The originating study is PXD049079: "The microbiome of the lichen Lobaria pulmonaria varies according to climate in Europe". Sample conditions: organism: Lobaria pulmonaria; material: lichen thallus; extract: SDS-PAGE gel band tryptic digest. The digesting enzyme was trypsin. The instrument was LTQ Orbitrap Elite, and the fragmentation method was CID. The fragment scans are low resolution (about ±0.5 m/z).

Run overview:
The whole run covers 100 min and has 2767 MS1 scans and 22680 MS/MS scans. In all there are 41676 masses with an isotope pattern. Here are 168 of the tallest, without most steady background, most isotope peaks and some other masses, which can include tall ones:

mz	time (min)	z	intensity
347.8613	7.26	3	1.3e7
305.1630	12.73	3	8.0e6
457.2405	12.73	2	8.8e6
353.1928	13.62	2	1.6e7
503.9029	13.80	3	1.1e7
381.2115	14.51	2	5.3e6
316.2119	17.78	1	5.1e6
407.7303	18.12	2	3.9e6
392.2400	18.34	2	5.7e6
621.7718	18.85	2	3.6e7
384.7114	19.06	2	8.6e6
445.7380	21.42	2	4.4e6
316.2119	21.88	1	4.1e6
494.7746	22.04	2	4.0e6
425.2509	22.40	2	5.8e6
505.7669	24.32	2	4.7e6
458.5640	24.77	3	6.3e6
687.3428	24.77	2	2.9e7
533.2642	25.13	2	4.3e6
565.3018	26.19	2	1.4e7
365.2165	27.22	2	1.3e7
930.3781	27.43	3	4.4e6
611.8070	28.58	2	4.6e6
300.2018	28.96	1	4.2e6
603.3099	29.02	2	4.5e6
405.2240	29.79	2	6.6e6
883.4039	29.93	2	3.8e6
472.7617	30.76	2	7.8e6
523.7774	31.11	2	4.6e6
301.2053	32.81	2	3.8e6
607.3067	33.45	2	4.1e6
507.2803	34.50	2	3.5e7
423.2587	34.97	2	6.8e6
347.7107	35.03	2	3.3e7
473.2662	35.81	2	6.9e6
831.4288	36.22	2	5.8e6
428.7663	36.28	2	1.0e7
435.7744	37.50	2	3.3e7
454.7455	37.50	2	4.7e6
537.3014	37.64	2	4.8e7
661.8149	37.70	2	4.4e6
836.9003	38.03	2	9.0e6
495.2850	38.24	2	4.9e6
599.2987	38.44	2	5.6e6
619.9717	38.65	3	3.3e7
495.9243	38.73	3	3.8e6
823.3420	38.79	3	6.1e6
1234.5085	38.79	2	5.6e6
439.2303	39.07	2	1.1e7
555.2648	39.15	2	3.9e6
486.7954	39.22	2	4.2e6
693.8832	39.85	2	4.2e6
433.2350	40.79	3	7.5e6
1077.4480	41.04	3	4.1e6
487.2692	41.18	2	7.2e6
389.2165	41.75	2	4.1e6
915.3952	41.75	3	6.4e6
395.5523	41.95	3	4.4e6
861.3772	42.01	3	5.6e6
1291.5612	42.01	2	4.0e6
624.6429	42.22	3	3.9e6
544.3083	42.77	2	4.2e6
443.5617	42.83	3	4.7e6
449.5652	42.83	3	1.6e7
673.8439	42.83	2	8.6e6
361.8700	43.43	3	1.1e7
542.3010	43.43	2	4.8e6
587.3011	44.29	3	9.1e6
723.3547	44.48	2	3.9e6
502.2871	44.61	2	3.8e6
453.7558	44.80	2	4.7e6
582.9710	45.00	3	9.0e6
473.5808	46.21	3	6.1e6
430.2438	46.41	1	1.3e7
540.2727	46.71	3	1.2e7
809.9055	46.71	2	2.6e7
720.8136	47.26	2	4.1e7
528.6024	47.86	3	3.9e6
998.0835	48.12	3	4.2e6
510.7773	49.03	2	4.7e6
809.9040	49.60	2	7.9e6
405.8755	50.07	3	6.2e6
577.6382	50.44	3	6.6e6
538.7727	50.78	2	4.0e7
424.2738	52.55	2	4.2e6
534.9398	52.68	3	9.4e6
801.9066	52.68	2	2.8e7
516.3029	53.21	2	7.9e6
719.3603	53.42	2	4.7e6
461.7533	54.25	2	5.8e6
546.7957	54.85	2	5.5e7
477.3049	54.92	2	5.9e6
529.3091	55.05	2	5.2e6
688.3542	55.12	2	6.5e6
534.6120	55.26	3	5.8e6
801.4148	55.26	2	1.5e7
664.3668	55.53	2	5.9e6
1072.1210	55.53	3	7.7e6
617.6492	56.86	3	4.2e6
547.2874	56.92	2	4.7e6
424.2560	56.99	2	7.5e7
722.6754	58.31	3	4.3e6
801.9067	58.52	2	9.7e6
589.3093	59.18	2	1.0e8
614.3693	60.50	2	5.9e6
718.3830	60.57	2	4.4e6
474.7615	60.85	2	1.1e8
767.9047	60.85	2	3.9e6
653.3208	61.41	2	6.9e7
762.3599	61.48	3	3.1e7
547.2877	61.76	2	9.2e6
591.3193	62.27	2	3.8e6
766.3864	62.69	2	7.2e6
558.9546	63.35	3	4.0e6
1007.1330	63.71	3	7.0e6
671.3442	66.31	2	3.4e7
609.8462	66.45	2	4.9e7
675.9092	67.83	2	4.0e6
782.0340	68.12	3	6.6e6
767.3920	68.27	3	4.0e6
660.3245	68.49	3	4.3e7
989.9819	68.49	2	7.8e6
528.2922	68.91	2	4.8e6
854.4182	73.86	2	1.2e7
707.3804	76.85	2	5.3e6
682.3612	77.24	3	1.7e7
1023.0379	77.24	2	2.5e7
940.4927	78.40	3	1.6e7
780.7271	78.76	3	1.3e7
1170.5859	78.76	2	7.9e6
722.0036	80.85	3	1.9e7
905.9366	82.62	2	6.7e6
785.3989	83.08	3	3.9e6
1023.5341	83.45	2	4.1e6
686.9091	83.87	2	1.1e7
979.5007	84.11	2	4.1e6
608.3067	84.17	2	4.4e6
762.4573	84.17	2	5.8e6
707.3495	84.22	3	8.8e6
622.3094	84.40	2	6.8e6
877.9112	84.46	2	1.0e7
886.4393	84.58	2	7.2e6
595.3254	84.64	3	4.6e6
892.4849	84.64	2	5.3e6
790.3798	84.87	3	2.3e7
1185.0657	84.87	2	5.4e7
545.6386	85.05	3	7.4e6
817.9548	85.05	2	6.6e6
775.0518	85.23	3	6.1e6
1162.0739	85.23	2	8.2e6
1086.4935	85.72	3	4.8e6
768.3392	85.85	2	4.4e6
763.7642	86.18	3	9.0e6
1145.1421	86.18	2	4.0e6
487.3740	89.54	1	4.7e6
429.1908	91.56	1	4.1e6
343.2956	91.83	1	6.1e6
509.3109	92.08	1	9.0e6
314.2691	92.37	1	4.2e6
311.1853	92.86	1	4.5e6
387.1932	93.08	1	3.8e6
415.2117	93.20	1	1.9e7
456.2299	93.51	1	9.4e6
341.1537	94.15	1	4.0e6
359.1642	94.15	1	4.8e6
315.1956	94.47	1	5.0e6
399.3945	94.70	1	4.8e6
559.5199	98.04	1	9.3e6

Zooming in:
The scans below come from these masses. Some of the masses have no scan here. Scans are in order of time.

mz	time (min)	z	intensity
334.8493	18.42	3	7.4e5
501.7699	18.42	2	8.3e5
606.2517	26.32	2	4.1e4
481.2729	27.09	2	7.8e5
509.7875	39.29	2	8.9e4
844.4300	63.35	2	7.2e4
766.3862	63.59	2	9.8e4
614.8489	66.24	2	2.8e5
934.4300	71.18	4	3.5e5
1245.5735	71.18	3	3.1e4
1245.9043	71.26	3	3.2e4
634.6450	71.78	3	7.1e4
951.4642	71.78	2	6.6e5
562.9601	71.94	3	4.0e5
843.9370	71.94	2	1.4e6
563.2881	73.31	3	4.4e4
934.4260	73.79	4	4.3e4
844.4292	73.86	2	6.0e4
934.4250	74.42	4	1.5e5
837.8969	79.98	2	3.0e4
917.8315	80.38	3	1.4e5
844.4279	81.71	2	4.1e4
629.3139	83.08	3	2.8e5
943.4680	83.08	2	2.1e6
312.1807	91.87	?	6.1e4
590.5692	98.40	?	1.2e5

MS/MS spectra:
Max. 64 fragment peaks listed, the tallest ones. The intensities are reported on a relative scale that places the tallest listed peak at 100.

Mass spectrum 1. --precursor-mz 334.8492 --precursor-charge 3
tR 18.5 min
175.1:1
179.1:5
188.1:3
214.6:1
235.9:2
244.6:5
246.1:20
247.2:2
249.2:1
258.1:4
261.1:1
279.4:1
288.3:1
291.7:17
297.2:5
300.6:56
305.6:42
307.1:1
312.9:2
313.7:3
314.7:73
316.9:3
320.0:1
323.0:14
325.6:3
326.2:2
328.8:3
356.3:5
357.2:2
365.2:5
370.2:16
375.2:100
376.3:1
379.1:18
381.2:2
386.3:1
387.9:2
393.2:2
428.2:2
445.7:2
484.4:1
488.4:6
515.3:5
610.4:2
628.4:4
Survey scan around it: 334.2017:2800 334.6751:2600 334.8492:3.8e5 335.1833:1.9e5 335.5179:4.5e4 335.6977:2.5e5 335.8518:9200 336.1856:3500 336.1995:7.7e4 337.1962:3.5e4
Proposed peptides:
* GRVDSLEAR (confidence 99%)
What each peak is:
y2: 246.1
y3: 375.2
y4: 488.4
b4: 428.2
b5: 515.3
b6: 628.4
b6++: 314.7
b7++: 379.1
b6-H2O: 610.4
b6-H2O++: 305.6
b7-H2O++: 370.2
y3 M+1: 376.3

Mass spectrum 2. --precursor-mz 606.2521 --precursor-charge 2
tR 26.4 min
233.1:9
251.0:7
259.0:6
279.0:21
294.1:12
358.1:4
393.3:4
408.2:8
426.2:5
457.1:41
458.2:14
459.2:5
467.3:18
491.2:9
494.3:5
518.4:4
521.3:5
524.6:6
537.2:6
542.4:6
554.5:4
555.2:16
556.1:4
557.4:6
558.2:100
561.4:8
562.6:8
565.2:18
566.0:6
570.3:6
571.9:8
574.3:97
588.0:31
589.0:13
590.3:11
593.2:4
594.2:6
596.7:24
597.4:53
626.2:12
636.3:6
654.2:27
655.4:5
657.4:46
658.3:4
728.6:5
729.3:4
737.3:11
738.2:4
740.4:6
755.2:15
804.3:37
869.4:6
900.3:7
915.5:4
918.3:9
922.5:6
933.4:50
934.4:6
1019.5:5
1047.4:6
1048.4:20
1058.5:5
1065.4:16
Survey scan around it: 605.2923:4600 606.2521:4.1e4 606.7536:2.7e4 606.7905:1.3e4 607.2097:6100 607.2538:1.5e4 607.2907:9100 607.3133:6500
Proposed peptides:
* YDEM(+15.99)VTYM(+15.99)K (confidence 99%)
What each peak is:
y2: 294.1
y3: 457.1
y4: 558.2
y5: 657.4
y6: 804.3
y7: 933.4
y7++: 467.3
y8: 1048.4
y8++: 524.6
b2: 279.0
b3: 408.2
b4: 555.2
b5: 654.2
b6: 755.2
b7: 918.3
b8: 1065.4
b4-H2O: 537.2
b5-H2O: 636.3
b6-H2O: 737.3
b7-H2O: 900.3
b8-H2O: 1047.4
a2: 251.0
precursor-H2O++: 597.4
y3 M+1: 458.2
b4 M+1: 556.1
y5 M+1: 658.3
b6-H2O M+1: 738.2
y7 M+1: 934.4

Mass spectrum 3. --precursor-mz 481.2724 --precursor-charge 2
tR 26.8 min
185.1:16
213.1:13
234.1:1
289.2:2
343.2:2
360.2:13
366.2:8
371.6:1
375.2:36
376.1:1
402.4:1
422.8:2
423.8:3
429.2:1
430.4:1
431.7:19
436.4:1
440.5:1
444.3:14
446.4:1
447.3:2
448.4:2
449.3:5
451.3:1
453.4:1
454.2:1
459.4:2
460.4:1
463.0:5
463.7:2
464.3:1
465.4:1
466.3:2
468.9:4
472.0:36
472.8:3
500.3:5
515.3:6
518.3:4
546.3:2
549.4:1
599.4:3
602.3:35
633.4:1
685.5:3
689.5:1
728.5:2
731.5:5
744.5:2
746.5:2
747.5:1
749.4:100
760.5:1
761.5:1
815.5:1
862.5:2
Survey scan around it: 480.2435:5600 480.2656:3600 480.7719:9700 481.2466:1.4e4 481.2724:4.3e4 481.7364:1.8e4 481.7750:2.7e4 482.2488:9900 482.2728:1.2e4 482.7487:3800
Proposed peptides:
* VIM(+15.99)SAPLSK (confidence 99%)
What each peak is:
y4: 444.3
y5: 515.3
y6: 602.3
y7: 749.4
y7++: 375.2
y8++: 431.7
b2: 213.1
b3: 360.2
b4: 447.3
b5: 518.3
y7-H2O: 731.5
y7-H2O++: 366.2
y8-H2O++: 422.8
b5-H2O: 500.3
a2: 185.1
precursor-H2O++: 472.0

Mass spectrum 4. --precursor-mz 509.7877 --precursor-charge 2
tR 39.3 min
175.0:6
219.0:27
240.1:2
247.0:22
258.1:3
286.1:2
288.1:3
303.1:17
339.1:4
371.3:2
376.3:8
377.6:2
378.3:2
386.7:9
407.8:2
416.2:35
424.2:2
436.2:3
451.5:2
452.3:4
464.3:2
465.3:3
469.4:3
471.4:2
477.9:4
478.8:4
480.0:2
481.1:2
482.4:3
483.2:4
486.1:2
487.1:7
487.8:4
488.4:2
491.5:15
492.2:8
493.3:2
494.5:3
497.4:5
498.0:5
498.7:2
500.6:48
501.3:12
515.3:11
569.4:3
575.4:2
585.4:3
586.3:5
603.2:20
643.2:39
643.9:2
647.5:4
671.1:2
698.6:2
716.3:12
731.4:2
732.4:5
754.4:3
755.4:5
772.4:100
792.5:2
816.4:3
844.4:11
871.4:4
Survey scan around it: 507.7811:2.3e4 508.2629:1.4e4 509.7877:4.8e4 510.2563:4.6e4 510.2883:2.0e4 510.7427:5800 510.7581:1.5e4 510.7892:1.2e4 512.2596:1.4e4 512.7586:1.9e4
Proposed peptides:
* FVEQVIQR (confidence 95%)
What each peak is:
y1: 175.0
y2: 303.1
y3: 416.2
y4: 515.3
y4++: 258.1
y5: 643.2
y6: 772.4
y6++: 386.7
y7: 871.4
y7++: 436.2
b2: 247.0
b3: 376.3
b5: 603.2
b6: 716.3
b7: 844.4
y6-H2O: 754.4
y6-NH3: 755.4
b4-H2O: 486.1
b4-NH3: 487.1
b5-NH3: 586.3
a2: 219.0
a7: 816.4
precursor-H2O++: 500.6

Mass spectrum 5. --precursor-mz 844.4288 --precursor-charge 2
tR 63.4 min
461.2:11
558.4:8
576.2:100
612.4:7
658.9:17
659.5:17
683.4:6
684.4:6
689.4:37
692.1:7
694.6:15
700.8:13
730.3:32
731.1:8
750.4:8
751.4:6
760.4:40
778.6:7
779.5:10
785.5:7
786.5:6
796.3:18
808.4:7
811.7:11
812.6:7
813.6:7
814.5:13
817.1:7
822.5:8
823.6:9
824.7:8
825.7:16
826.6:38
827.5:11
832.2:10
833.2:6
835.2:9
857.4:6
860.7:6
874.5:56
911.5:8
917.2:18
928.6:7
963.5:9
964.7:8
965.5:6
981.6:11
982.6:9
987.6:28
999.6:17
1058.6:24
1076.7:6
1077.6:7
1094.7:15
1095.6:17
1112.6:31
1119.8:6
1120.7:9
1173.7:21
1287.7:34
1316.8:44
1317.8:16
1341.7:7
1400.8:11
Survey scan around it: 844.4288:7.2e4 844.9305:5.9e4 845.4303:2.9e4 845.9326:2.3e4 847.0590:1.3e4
Proposed peptides:
* TSVLNDALNAIN(+0.98)NAEK (confidence 70%)
* TSVLNDALNAINN(+0.98)AEK (confidence 30%)
What each peak is (first sequence):
y4: 461.2
y5: 576.2
y6: 689.4
y7: 760.4
y8: 874.5
y9: 987.6
y10: 1058.6
y11: 1173.7
y12: 1287.7
y13: 1400.8
y14++: 750.4
b8: 814.5
b9: 928.6
b10: 999.6
b11: 1112.6
b13: 1341.7
y8-NH3: 857.4
b6-H2O: 612.4
b7-H2O: 683.4
b9-NH3: 911.5
b10-H2O: 981.6
b11-H2O: 1094.7
b11-NH3: 1095.6

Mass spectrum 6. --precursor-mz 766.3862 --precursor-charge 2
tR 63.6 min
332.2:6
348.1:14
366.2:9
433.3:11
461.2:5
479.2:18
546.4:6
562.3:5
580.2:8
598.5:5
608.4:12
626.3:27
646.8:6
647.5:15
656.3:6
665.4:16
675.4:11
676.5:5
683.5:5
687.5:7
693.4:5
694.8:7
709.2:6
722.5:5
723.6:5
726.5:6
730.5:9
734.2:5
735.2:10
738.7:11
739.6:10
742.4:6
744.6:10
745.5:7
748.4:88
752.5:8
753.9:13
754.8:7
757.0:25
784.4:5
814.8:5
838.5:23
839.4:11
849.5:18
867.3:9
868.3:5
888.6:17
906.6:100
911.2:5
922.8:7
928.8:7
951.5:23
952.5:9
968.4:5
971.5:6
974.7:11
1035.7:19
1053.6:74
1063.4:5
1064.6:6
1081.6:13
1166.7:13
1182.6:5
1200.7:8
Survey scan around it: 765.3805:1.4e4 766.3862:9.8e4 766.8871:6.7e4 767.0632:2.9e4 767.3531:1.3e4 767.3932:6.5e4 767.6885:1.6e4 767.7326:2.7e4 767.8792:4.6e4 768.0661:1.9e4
Proposed peptides:
* MATYLLYNDALSR isolated at M+1 (confidence 80%)
What each peak is:
y6: 675.4
y7: 838.5
y8: 951.5
y9: 1064.6
b5: 580.2
b6: 693.4
b5-H2O: 562.3
precursor-H2O++: 757.0
y6 M+1: 676.5
y7 M+1: 839.4

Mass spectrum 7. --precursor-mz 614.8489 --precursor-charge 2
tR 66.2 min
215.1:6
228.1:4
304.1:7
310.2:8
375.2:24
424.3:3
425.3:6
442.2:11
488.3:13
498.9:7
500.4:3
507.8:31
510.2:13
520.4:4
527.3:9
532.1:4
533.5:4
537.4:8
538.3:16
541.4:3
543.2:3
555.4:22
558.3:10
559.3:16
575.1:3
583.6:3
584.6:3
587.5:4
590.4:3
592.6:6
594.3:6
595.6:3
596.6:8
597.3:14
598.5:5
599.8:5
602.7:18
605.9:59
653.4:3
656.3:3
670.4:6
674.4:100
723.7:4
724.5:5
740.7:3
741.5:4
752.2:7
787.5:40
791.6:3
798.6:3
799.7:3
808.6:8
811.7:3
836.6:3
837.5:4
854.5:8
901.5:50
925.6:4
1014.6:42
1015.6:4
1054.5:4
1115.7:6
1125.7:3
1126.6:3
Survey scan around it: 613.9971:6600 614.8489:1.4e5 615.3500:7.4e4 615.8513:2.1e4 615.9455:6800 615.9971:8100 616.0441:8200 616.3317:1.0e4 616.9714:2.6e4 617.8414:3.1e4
Proposed peptides:
* LTLNIDALAER (confidence 99%)
What each peak is:
y2: 304.1
y3: 375.2
y4: 488.3
y5: 559.3
y6: 674.4
y7: 787.5
y8: 901.5
y9: 1014.6
y9++: 507.8
y10: 1115.7
y10++: 558.3
b2: 215.1
b4: 442.2
b5: 555.4
b6: 670.4
b7: 741.5
b8: 854.5
b9: 925.6
b10: 1054.5
y5-H2O: 541.4
y6-H2O: 656.3
b3-H2O: 310.2
b4-H2O: 424.3
b4-NH3: 425.3
b5-H2O: 537.4
b5-NH3: 538.3
b6-NH3: 653.4
b7-NH3: 724.5
b8-H2O: 836.6
b8-NH3: 837.5
a5: 527.3
precursor-H2O++: 605.9
y9 M+1: 1015.6

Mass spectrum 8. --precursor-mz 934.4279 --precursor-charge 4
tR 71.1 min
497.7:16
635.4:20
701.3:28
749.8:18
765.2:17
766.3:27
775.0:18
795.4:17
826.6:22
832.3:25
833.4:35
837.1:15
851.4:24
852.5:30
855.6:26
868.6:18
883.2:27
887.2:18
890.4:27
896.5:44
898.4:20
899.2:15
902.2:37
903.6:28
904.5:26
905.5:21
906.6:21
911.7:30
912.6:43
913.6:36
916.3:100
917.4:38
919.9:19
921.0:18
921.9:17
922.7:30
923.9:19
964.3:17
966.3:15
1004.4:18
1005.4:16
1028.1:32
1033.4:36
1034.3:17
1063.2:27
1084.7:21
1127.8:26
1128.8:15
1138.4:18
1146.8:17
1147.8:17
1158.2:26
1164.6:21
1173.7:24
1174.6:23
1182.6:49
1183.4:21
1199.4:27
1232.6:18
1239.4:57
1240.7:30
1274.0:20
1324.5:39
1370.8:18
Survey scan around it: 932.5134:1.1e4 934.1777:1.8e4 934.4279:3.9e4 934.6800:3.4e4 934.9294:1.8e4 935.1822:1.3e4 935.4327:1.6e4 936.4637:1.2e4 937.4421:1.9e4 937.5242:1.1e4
Proposed peptides:
* HSHYAAVNNPYFFDQTDGGN(+0.98)GALSTFASESPIYR (confidence 60%)
* HSHYAAVNNPYFFDQTDGGNGALSTFASESPIYR isolated at M+1 (confidence 30%)
What each peak is (first sequence):
y5: 635.4
y7: 851.4
y12: 1370.8
b7: 766.3
b9++: 497.7
b12++: 701.3
b13++: 775.0
b14++: 832.3
b15++: 896.5
b17++: 1004.4
b18++: 1033.4
b23++: 1239.4

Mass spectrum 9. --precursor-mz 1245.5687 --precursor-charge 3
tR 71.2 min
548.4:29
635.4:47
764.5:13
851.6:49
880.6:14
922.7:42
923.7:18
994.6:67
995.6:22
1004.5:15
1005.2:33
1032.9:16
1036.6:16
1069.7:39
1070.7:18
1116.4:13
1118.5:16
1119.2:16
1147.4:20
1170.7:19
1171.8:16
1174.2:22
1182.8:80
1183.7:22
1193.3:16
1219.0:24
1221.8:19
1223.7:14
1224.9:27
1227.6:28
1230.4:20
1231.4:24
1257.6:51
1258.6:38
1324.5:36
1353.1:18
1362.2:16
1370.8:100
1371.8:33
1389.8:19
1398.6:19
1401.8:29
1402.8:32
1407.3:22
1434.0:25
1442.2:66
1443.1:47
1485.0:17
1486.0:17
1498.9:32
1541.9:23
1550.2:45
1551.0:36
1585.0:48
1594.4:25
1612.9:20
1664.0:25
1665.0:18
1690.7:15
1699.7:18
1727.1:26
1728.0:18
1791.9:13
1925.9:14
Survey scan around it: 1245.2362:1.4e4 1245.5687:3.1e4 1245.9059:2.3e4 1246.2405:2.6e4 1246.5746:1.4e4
Proposed peptides:
* HSHYAAVNNPYFFDQTDGGN(+0.98)GALSTFASESPIYR (confidence 80%)
What each peak is:
y4: 548.4
y5: 635.4
y6: 764.5
y7: 851.6
y8: 922.7
y9: 1069.7
y10: 1170.7
y11: 1257.6
y12: 1370.8
y14: 1498.9
y20++: 1036.6
b8: 880.6
b9: 994.6
b12: 1401.8
b14: 1664.0
b15: 1791.9
b17++: 1004.5
b18++: 1032.9
b20++: 1119.2
b21++: 1147.4
b26++: 1407.3
b30++: 1594.4
b32++: 1699.7
b22-H2O++: 1174.2
b27-H2O++: 1434.0
b29-H2O++: 1541.9
b32-H2O++: 1690.7
y8 M+1: 923.7
b9 M+1: 995.6
y9 M+1: 1070.7
y10 M+1: 1171.8
y11 M+1: 1258.6
y12 M+1: 1371.8
b12 M+1: 1402.8
b14 M+1: 1665.0

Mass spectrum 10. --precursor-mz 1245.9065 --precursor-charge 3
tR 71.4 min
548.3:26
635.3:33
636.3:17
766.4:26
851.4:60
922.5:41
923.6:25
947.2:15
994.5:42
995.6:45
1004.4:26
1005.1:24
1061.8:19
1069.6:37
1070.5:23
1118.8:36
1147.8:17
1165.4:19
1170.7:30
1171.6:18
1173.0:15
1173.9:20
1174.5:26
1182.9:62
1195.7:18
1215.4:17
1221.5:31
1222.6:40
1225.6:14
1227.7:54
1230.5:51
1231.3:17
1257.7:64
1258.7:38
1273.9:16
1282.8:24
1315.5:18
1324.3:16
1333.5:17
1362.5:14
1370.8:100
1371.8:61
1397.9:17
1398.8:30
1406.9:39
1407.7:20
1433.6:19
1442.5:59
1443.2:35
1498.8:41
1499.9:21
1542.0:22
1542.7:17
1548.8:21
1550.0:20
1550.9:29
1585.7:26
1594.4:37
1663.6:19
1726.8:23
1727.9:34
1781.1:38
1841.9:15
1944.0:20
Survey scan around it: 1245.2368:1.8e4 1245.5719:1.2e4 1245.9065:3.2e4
Proposed peptides:
* HSHYAAVNNPYFFDQTDGGN(+0.98)GALSTFASESPIYR isolated at M+1 (confidence 65%)
* HSHYAAVNN(+0.98)PYFFDQTDGGNGALSTFASESPIYR isolated at M+1 (confidence 10%)
* HSHYAAVNNPYFFDQTDGGNGALSTFASESPIYR isolated at M+2 (confidence 5%)
* HSHYAAVN(+0.98)NPYFFDQTDGGNGALSTFASESPIYR isolated at M+1 (confidence 5%)
What each peak is (first sequence):
y4: 548.3
y5: 635.3
y7: 851.4
y8: 922.5
y9: 1069.6
y10: 1170.7
y11: 1257.7
y12: 1370.8
y14: 1498.8
y17: 1727.9
y19: 1944.0
b7: 766.4
b9: 994.5
b13: 1548.8
b16++: 947.2
b17++: 1004.4
b19++: 1061.8
b20++: 1118.8
b21++: 1147.8
b22++: 1182.9
b25++: 1333.5
b26++: 1406.9
b27++: 1442.5
b29++: 1550.9
b30++: 1594.4
b33++: 1781.1
b17-H2O++: 995.6
b29-H2O++: 1542.0
y5 M+1: 636.3
y8 M+1: 923.6
y9 M+1: 1070.5
y10 M+1: 1171.6
y11 M+1: 1258.7
y12 M+1: 1371.8
y14 M+1: 1499.9
b13 M+1: 1550.0

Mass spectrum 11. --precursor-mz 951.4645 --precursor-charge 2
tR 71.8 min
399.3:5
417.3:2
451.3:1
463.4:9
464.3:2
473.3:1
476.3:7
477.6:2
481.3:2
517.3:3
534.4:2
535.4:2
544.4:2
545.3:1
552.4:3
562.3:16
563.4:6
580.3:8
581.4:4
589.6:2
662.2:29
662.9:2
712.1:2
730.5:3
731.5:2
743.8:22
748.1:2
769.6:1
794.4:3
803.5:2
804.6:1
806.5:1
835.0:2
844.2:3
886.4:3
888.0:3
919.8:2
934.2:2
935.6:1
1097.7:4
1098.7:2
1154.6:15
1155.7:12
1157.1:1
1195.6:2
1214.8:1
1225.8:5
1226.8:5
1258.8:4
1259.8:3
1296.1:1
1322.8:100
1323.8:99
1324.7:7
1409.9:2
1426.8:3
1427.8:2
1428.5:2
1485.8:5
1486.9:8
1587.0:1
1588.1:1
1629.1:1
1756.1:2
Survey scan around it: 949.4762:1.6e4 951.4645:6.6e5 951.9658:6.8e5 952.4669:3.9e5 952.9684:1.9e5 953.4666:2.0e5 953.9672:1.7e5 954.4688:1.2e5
Proposed peptides:
* TDPTYPAGFM(+15.99)DVISIEK isolated at M+2 (confidence 99%)
What each peak is:
y4: 476.3
y10: 1154.6
y11: 1225.8
y12: 1322.8
y12++: 662.2
y13: 1485.8
y13++: 743.8
y10 M+1: 1155.7
y12 M+1: 1323.8

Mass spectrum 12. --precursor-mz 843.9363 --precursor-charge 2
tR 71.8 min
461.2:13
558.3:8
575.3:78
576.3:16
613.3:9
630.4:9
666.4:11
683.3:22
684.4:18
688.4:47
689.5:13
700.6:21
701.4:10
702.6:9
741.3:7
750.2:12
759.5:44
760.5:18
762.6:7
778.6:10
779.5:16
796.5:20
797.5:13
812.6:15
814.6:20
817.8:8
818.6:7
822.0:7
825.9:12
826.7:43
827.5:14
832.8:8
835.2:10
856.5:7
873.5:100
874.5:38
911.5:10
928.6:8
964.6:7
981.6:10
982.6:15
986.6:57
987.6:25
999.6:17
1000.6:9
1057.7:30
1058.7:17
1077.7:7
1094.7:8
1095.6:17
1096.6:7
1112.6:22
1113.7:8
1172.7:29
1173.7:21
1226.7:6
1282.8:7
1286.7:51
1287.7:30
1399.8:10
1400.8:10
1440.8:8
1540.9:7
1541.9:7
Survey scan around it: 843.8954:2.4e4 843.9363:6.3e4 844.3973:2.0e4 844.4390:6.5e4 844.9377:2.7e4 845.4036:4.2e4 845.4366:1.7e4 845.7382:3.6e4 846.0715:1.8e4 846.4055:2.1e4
Proposed peptides:
* TSVLNDALNAINNAEK (confidence 99%)
What each peak is:
y4: 461.2
y5: 575.3
y6: 688.4
y7: 759.5
y8: 873.5
y9: 986.6
y10: 1057.7
y11: 1172.7
y12: 1286.7
y13: 1399.8
y13++: 700.6
y14++: 750.2
b6: 630.4
b7: 701.4
b8: 814.6
b9: 928.6
b10: 999.6
b11: 1112.6
b12: 1226.7
b15: 1540.9
y5-NH3: 558.3
y8-NH3: 856.5
b6-NH3: 613.3
b7-H2O: 683.3
b8-H2O: 796.5
b9-NH3: 911.5
b10-H2O: 981.6
b10-NH3: 982.6
b11-H2O: 1094.7
b11-NH3: 1095.6
precursor-H2O++: 835.2
y5 M+1: 576.3
y6 M+1: 689.5
y7 M+1: 760.5
y8 M+1: 874.5
y9 M+1: 987.6
b10 M+1: 1000.6
y10 M+1: 1058.7
b11-NH3 M+1: 1096.6
b11 M+1: 1113.7
y11 M+1: 1173.7
y12 M+1: 1287.7
y13 M+1: 1400.8
b15 M+1: 1541.9

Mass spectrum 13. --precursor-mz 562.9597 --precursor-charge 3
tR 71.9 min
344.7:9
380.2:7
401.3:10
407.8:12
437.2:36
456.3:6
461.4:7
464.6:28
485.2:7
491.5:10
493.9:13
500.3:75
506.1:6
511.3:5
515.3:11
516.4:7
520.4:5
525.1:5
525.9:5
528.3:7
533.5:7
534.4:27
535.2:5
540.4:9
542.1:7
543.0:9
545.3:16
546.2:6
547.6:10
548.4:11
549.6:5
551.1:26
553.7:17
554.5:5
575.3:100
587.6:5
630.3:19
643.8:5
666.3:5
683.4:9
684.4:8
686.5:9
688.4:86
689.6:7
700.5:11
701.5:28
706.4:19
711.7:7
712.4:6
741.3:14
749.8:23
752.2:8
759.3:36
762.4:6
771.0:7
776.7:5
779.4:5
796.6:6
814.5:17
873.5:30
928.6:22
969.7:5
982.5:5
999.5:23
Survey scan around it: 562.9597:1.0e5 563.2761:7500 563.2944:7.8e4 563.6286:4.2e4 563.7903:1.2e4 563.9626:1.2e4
Same neutral mass as scan 12, at another charge and at about the same time. Recurring here: that scan's b10, y4, y5, y6, y7, y8, y13++ and y14++.
Proposed peptides:
* TSVLNDALNAINNAEK (confidence 99%)
What each peak is:
y4: 461.4
y5: 575.3
y6: 688.4
y6++: 344.7
y7: 759.3
y7++: 380.2
y8: 873.5
y8++: 437.2
y9++: 493.9
y12++: 643.8
y13++: 700.5
y14++: 749.8
b4: 401.3
b5: 515.3
b6: 630.3
b7: 701.5
b8: 814.5
b8++: 407.8
b9: 928.6
b9++: 464.6
b10: 999.5
b10++: 500.3
b14++: 706.4
b15++: 771.0
b7-H2O: 683.4
b10-NH3: 982.5

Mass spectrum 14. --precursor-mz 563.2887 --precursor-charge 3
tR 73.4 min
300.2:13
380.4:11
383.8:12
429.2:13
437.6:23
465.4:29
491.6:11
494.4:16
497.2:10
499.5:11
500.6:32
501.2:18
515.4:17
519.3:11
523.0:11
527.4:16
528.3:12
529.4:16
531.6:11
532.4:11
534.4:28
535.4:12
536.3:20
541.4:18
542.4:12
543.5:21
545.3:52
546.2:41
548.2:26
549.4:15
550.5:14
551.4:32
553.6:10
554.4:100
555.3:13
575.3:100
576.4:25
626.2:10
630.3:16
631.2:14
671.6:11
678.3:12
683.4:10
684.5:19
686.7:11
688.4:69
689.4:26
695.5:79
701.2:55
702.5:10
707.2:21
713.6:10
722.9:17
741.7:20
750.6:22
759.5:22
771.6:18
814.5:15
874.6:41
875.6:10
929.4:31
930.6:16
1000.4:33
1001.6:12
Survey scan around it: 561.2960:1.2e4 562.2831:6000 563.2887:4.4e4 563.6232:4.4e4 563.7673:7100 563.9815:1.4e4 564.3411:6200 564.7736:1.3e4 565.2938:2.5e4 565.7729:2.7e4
Relative to scan 12, this peptide measures about 0.99 Da heavier. Shared peaks include that scan's b6, b8, y5, y6, y7 and y14++.
Proposed peptides:
* TSVLNDALN(+0.98)AINNAEK (confidence 99%)
What each peak is:
y5: 575.3
y6: 688.4
y7: 759.5
y8: 874.6
y8++: 437.6
y9++: 494.4
y14++: 750.6
b6: 630.3
b8: 814.5
b9: 929.4
b9++: 465.4
b10: 1000.4
b10++: 500.6
b13++: 671.6
b15++: 771.6
b5-H2O: 497.2
y13++ or b7: 701.2
y5 M+1: 576.4
y6 M+1: 689.4
y8 M+1: 875.6
b9 M+1: 930.6
b10 M+1: 1001.6

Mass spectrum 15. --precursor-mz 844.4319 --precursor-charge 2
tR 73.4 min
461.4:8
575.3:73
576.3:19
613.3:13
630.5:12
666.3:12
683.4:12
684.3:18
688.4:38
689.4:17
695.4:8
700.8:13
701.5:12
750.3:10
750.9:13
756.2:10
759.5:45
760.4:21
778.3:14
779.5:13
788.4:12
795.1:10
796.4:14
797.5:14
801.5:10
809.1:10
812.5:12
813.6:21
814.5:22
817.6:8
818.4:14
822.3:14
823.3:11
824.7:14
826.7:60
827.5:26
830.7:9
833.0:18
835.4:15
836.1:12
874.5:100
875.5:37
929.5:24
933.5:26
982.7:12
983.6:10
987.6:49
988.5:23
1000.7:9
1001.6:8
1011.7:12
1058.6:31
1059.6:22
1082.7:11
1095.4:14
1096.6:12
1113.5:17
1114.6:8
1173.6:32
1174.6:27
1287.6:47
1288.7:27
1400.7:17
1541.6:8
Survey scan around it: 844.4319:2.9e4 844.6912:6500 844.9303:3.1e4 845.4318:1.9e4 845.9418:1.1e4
The same neutral mass as scan 14, in a different charge state and at about the same time. Shared peaks include scan 14's b6, b8, b9, y5, y6, y7 and y8.
Proposed peptides:
* TSVLNDALN(+0.98)AINNAEK (confidence 99%)
What each peak is:
y4: 461.4
y5: 575.3
y6: 688.4
y7: 759.5
y8: 874.5
y9: 987.6
y10: 1058.6
y11: 1173.6
y12: 1287.6
y13: 1400.7
y13++: 700.8
b6: 630.5
b8: 814.5
b9: 929.5
b15: 1541.6
b6-NH3: 613.3
b7-H2O: 683.4
b7-NH3: 684.3
b8-H2O: 796.4
b8-NH3: 797.5
precursor-H2O++: 835.4
y5 M+1: 576.3
y6 M+1: 689.4
y7 M+1: 760.4
y8 M+1: 875.5
y9 M+1: 988.5
y10 M+1: 1059.6
y11 M+1: 1174.6
y12 M+1: 1288.7

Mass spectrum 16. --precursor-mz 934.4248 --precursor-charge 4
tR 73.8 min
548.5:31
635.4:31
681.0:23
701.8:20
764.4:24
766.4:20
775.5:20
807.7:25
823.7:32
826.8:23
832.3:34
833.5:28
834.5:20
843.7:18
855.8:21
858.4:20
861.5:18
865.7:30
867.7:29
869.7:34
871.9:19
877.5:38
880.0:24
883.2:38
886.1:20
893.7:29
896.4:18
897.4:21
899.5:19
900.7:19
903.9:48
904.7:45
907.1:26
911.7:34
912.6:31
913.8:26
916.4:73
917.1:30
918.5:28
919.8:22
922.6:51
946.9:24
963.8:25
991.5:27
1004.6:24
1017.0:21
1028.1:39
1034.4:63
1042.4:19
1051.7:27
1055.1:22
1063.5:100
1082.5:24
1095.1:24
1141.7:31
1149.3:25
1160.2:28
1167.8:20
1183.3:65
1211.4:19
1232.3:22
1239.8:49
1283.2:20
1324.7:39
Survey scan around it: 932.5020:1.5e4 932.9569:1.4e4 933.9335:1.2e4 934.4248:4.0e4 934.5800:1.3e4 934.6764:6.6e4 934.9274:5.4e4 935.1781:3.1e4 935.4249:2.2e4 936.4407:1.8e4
Proposed peptides:
* HSHYAAVNNPYFFDQTDGGN(+0.98)GALSTFASESPIYR (confidence 75%)
What each peak is:
y4: 548.5
y5: 635.4
y6: 764.4
y8: 922.6
y15++: 807.7
y22++: 1167.8
b7: 766.4
b17++: 1004.6
b22++: 1183.3
b23++: 1239.8
b24++: 1283.2
b28+++: 991.5
b29+++: 1034.4
b30+++: 1063.5
y7-H2O: 833.5
y9-H2O: 1051.7

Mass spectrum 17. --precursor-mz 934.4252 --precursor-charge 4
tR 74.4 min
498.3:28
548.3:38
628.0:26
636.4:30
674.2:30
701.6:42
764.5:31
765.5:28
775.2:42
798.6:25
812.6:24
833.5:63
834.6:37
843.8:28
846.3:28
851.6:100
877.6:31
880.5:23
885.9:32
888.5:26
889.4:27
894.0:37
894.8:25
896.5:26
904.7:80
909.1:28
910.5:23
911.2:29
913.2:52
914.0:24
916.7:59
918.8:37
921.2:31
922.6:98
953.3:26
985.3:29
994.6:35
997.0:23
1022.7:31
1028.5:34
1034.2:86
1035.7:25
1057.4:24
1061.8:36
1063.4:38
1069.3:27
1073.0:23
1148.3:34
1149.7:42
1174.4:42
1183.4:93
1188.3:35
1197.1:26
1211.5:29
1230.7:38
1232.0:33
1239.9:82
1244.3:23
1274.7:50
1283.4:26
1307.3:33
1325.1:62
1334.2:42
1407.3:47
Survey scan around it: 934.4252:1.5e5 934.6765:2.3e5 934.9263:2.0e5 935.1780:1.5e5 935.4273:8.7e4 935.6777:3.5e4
Proposed peptides:
* HSHYAAVNN(+0.98)PYFFDQTDGGNGALSTFASESPIYR (confidence 30%)
* HSHYAAVNNPYFFDQTDGGN(+0.98)GALSTFASESPIYR (confidence 30%)
* HSHYAAVN(+0.98)NPYFFDQTDGGNGALSTFASESPIYR (confidence 20%)
* HSHYAAVNNPYFFDQ(+0.98)TDGGNGALSTFASESPIYR (confidence 5%)
What each peak is (first sequence):
y4: 548.3
y6: 764.5
y7: 851.6
y8: 922.6
b8: 880.5
b9++: 498.3
b22++: 1183.4
b23++: 1239.9
b24++: 1283.4
b26++: 1407.3
b30+++: 1063.4

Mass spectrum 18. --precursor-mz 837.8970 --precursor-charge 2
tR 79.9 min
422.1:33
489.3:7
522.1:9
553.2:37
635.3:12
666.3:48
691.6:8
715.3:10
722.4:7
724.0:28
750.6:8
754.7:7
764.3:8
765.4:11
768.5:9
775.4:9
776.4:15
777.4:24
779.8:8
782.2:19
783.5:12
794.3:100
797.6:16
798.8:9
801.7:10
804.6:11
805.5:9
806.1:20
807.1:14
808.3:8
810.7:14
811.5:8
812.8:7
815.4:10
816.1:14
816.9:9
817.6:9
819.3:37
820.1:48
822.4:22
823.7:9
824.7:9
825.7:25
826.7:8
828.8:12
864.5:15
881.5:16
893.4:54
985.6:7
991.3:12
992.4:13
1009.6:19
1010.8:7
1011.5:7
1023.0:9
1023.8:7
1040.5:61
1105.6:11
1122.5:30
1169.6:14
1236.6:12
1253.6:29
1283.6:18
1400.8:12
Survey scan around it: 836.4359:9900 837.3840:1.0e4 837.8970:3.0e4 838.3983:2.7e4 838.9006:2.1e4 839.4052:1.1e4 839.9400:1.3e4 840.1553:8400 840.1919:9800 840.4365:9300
Proposed peptides:
* IDYNEFVQLMM(+15.99)QK (confidence 98%)
What each peak is:
y3: 422.1
y4: 553.2
y5: 666.3
y6: 794.3
y7: 893.4
y8: 1040.5
y9: 1169.6
y10: 1283.6
y11++: 724.0
b5: 635.3
b6: 782.2
b7: 881.5
b8: 1009.6
b9: 1122.5
b10: 1253.6
y6-H2O: 776.4
b4-NH3: 489.3
b6-H2O: 764.3
b8-NH3: 992.4
b9-NH3: 1105.6
b10-NH3: 1236.6
precursor-H2O++: 828.8

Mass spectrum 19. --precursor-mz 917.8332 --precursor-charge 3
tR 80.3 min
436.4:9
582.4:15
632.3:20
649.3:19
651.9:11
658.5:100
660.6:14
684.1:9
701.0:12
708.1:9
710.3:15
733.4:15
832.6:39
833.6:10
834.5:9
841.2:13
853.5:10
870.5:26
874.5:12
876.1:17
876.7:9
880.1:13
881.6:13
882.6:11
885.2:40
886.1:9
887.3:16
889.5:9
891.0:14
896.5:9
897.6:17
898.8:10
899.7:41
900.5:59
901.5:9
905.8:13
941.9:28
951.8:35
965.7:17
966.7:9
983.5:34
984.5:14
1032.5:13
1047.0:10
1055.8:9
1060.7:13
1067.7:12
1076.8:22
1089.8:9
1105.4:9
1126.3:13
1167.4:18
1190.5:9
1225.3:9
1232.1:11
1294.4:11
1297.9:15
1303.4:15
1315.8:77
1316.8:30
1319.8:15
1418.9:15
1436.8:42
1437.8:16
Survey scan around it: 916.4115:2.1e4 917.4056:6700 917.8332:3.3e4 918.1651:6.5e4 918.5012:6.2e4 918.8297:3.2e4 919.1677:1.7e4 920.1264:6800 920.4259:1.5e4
Proposed peptides:
* NASLTIGNVLPLGSVPEGTVITNVEEK (confidence 90%)
What each peak is:
y7: 832.6
y9: 1032.5
y12: 1315.8
y12++: 658.5
y13++: 708.1
y17++: 885.2
y18++: 941.9
y21++: 1076.8
b9: 870.5
b10: 983.5
b15: 1436.8
b26++: 1303.4
b6-H2O: 582.4
b9-NH3: 853.5
b14-H2O++: 660.6
b20-H2O++: 951.8
b22++ or y21-H2O++: 1067.7
y7 M+1: 833.6
b10 M+1: 984.5
y12 M+1: 1316.8
b15 M+1: 1437.8

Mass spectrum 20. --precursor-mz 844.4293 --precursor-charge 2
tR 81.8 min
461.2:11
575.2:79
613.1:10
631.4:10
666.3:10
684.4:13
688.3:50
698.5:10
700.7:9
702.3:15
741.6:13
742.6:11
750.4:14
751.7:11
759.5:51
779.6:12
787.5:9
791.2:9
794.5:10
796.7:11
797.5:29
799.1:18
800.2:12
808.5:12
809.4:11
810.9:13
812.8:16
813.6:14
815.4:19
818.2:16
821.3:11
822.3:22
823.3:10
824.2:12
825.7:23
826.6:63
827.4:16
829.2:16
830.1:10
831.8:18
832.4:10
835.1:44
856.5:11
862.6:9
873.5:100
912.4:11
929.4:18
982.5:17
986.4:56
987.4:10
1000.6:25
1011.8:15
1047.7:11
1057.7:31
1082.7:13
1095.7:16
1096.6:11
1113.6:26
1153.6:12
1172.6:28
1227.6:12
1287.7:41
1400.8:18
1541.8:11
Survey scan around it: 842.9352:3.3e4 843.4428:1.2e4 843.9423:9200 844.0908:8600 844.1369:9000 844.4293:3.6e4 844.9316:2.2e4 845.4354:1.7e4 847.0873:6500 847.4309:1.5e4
The same neutral mass as scan 14, at another charge, but 8 min later. A modification may sit on another residue here, which would move the fragments between the two sites. The peaks in common include that scan's b9, b10, y5, y6, y7 and y14++.
Proposed peptides:
* TSVLN(+0.98)DALNAINNAEK (confidence 99%)
What each peak is:
y4: 461.2
y5: 575.2
y6: 688.3
y7: 759.5
y8: 873.5
y9: 986.4
y10: 1057.7
y11: 1172.6
y12: 1287.7
y13: 1400.8
y14++: 750.4
b6: 631.4
b7: 702.3
b8: 815.4
b9: 929.4
b10: 1000.6
b11: 1113.6
b12: 1227.6
b15: 1541.8
b7-H2O: 684.4
b8-H2O: 797.5
b9-NH3: 912.4
b10-H2O: 982.5
b11-H2O: 1095.7
precursor-H2O++: 835.1
y9 M+1: 987.4

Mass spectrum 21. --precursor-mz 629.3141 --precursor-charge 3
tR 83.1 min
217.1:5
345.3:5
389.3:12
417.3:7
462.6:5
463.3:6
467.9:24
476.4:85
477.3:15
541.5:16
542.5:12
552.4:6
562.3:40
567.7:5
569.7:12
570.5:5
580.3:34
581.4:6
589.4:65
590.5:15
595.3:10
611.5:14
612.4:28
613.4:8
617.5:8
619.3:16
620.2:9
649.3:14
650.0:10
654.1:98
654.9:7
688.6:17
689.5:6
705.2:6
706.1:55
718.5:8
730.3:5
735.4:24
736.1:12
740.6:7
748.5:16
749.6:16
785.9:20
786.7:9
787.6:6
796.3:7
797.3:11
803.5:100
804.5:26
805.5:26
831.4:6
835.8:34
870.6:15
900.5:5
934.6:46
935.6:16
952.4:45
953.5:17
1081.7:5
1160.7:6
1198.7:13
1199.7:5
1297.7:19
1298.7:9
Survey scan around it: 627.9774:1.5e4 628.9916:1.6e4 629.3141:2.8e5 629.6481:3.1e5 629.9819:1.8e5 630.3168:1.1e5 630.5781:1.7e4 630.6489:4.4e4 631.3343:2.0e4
Proposed peptides:
* TDPTYPAGFMDVISIEK isolated at M+2 (confidence 99%)
What each peak is:
y3: 389.3
y4: 476.4
y5: 589.4
y6: 688.6
y7: 803.5
y8: 934.6
y8++: 467.9
y9: 1081.7
y10++: 569.7
y12++: 654.1
y13++: 735.4
y14++: 785.9
b2: 217.1
b13++: 705.2
b14++: 748.5
y9++ or b10++: 541.5
y4 M+1: 477.3
y5 M+1: 590.5
y6 M+1: 689.5
y7 M+1: 804.5
y8 M+1: 935.6

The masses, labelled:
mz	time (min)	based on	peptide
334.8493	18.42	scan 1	GRVDSLEAR
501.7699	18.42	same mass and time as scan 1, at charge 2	GRVDSLEAR
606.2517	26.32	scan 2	YDEM(+15.99)VTYM(+15.99)K
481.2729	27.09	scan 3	VIM(+15.99)SAPLSK
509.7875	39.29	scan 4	FVEQVIQR
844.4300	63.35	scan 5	TSVLNDALNAIN(+0.98)NAEK (site uncertain)
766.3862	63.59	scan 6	MATYLLYNDALSR isolated at M+1 (uncertain)
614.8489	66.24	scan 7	LTLNIDALAER
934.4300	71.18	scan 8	HSHYAAVNNPYFFDQTDGGN(+0.98)GALSTFASESPIYR (uncertain)
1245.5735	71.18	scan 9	HSHYAAVNNPYFFDQTDGGN(+0.98)GALSTFASESPIYR (uncertain)
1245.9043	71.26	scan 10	HSHYAAVNNPYFFDQTDGGN(+0.98)GALSTFASESPIYR isolated at M+1 (uncertain)
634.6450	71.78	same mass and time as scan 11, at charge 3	TDPTYPAGFM(+15.99)DVISIEK isolated at M+2
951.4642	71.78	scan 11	TDPTYPAGFM(+15.99)DVISIEK isolated at M+2
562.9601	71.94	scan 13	TSVLNDALNAINNAEK
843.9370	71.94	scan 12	TSVLNDALNAINNAEK
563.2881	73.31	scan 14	TSVLNDALN(+0.98)AINNAEK
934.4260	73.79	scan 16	HSHYAAVNNPYFFDQTDGGN(+0.98)GALSTFASESPIYR (uncertain)
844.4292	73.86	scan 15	TSVLNDALN(+0.98)AINNAEK
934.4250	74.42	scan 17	HSHYAAVNN(+0.98)PYFFDQTDGGNGALSTFASESPIYR (site uncertain)
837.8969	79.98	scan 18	IDYNEFVQLMM(+15.99)QK
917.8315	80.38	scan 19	NASLTIGNVLPLGSVPEGTVITNVEEK
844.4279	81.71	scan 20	TSVLN(+0.98)DALNAINNAEK
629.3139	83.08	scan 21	TDPTYPAGFMDVISIEK isolated at M+2
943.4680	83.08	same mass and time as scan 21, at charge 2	TDPTYPAGFMDVISIEK isolated at M+2
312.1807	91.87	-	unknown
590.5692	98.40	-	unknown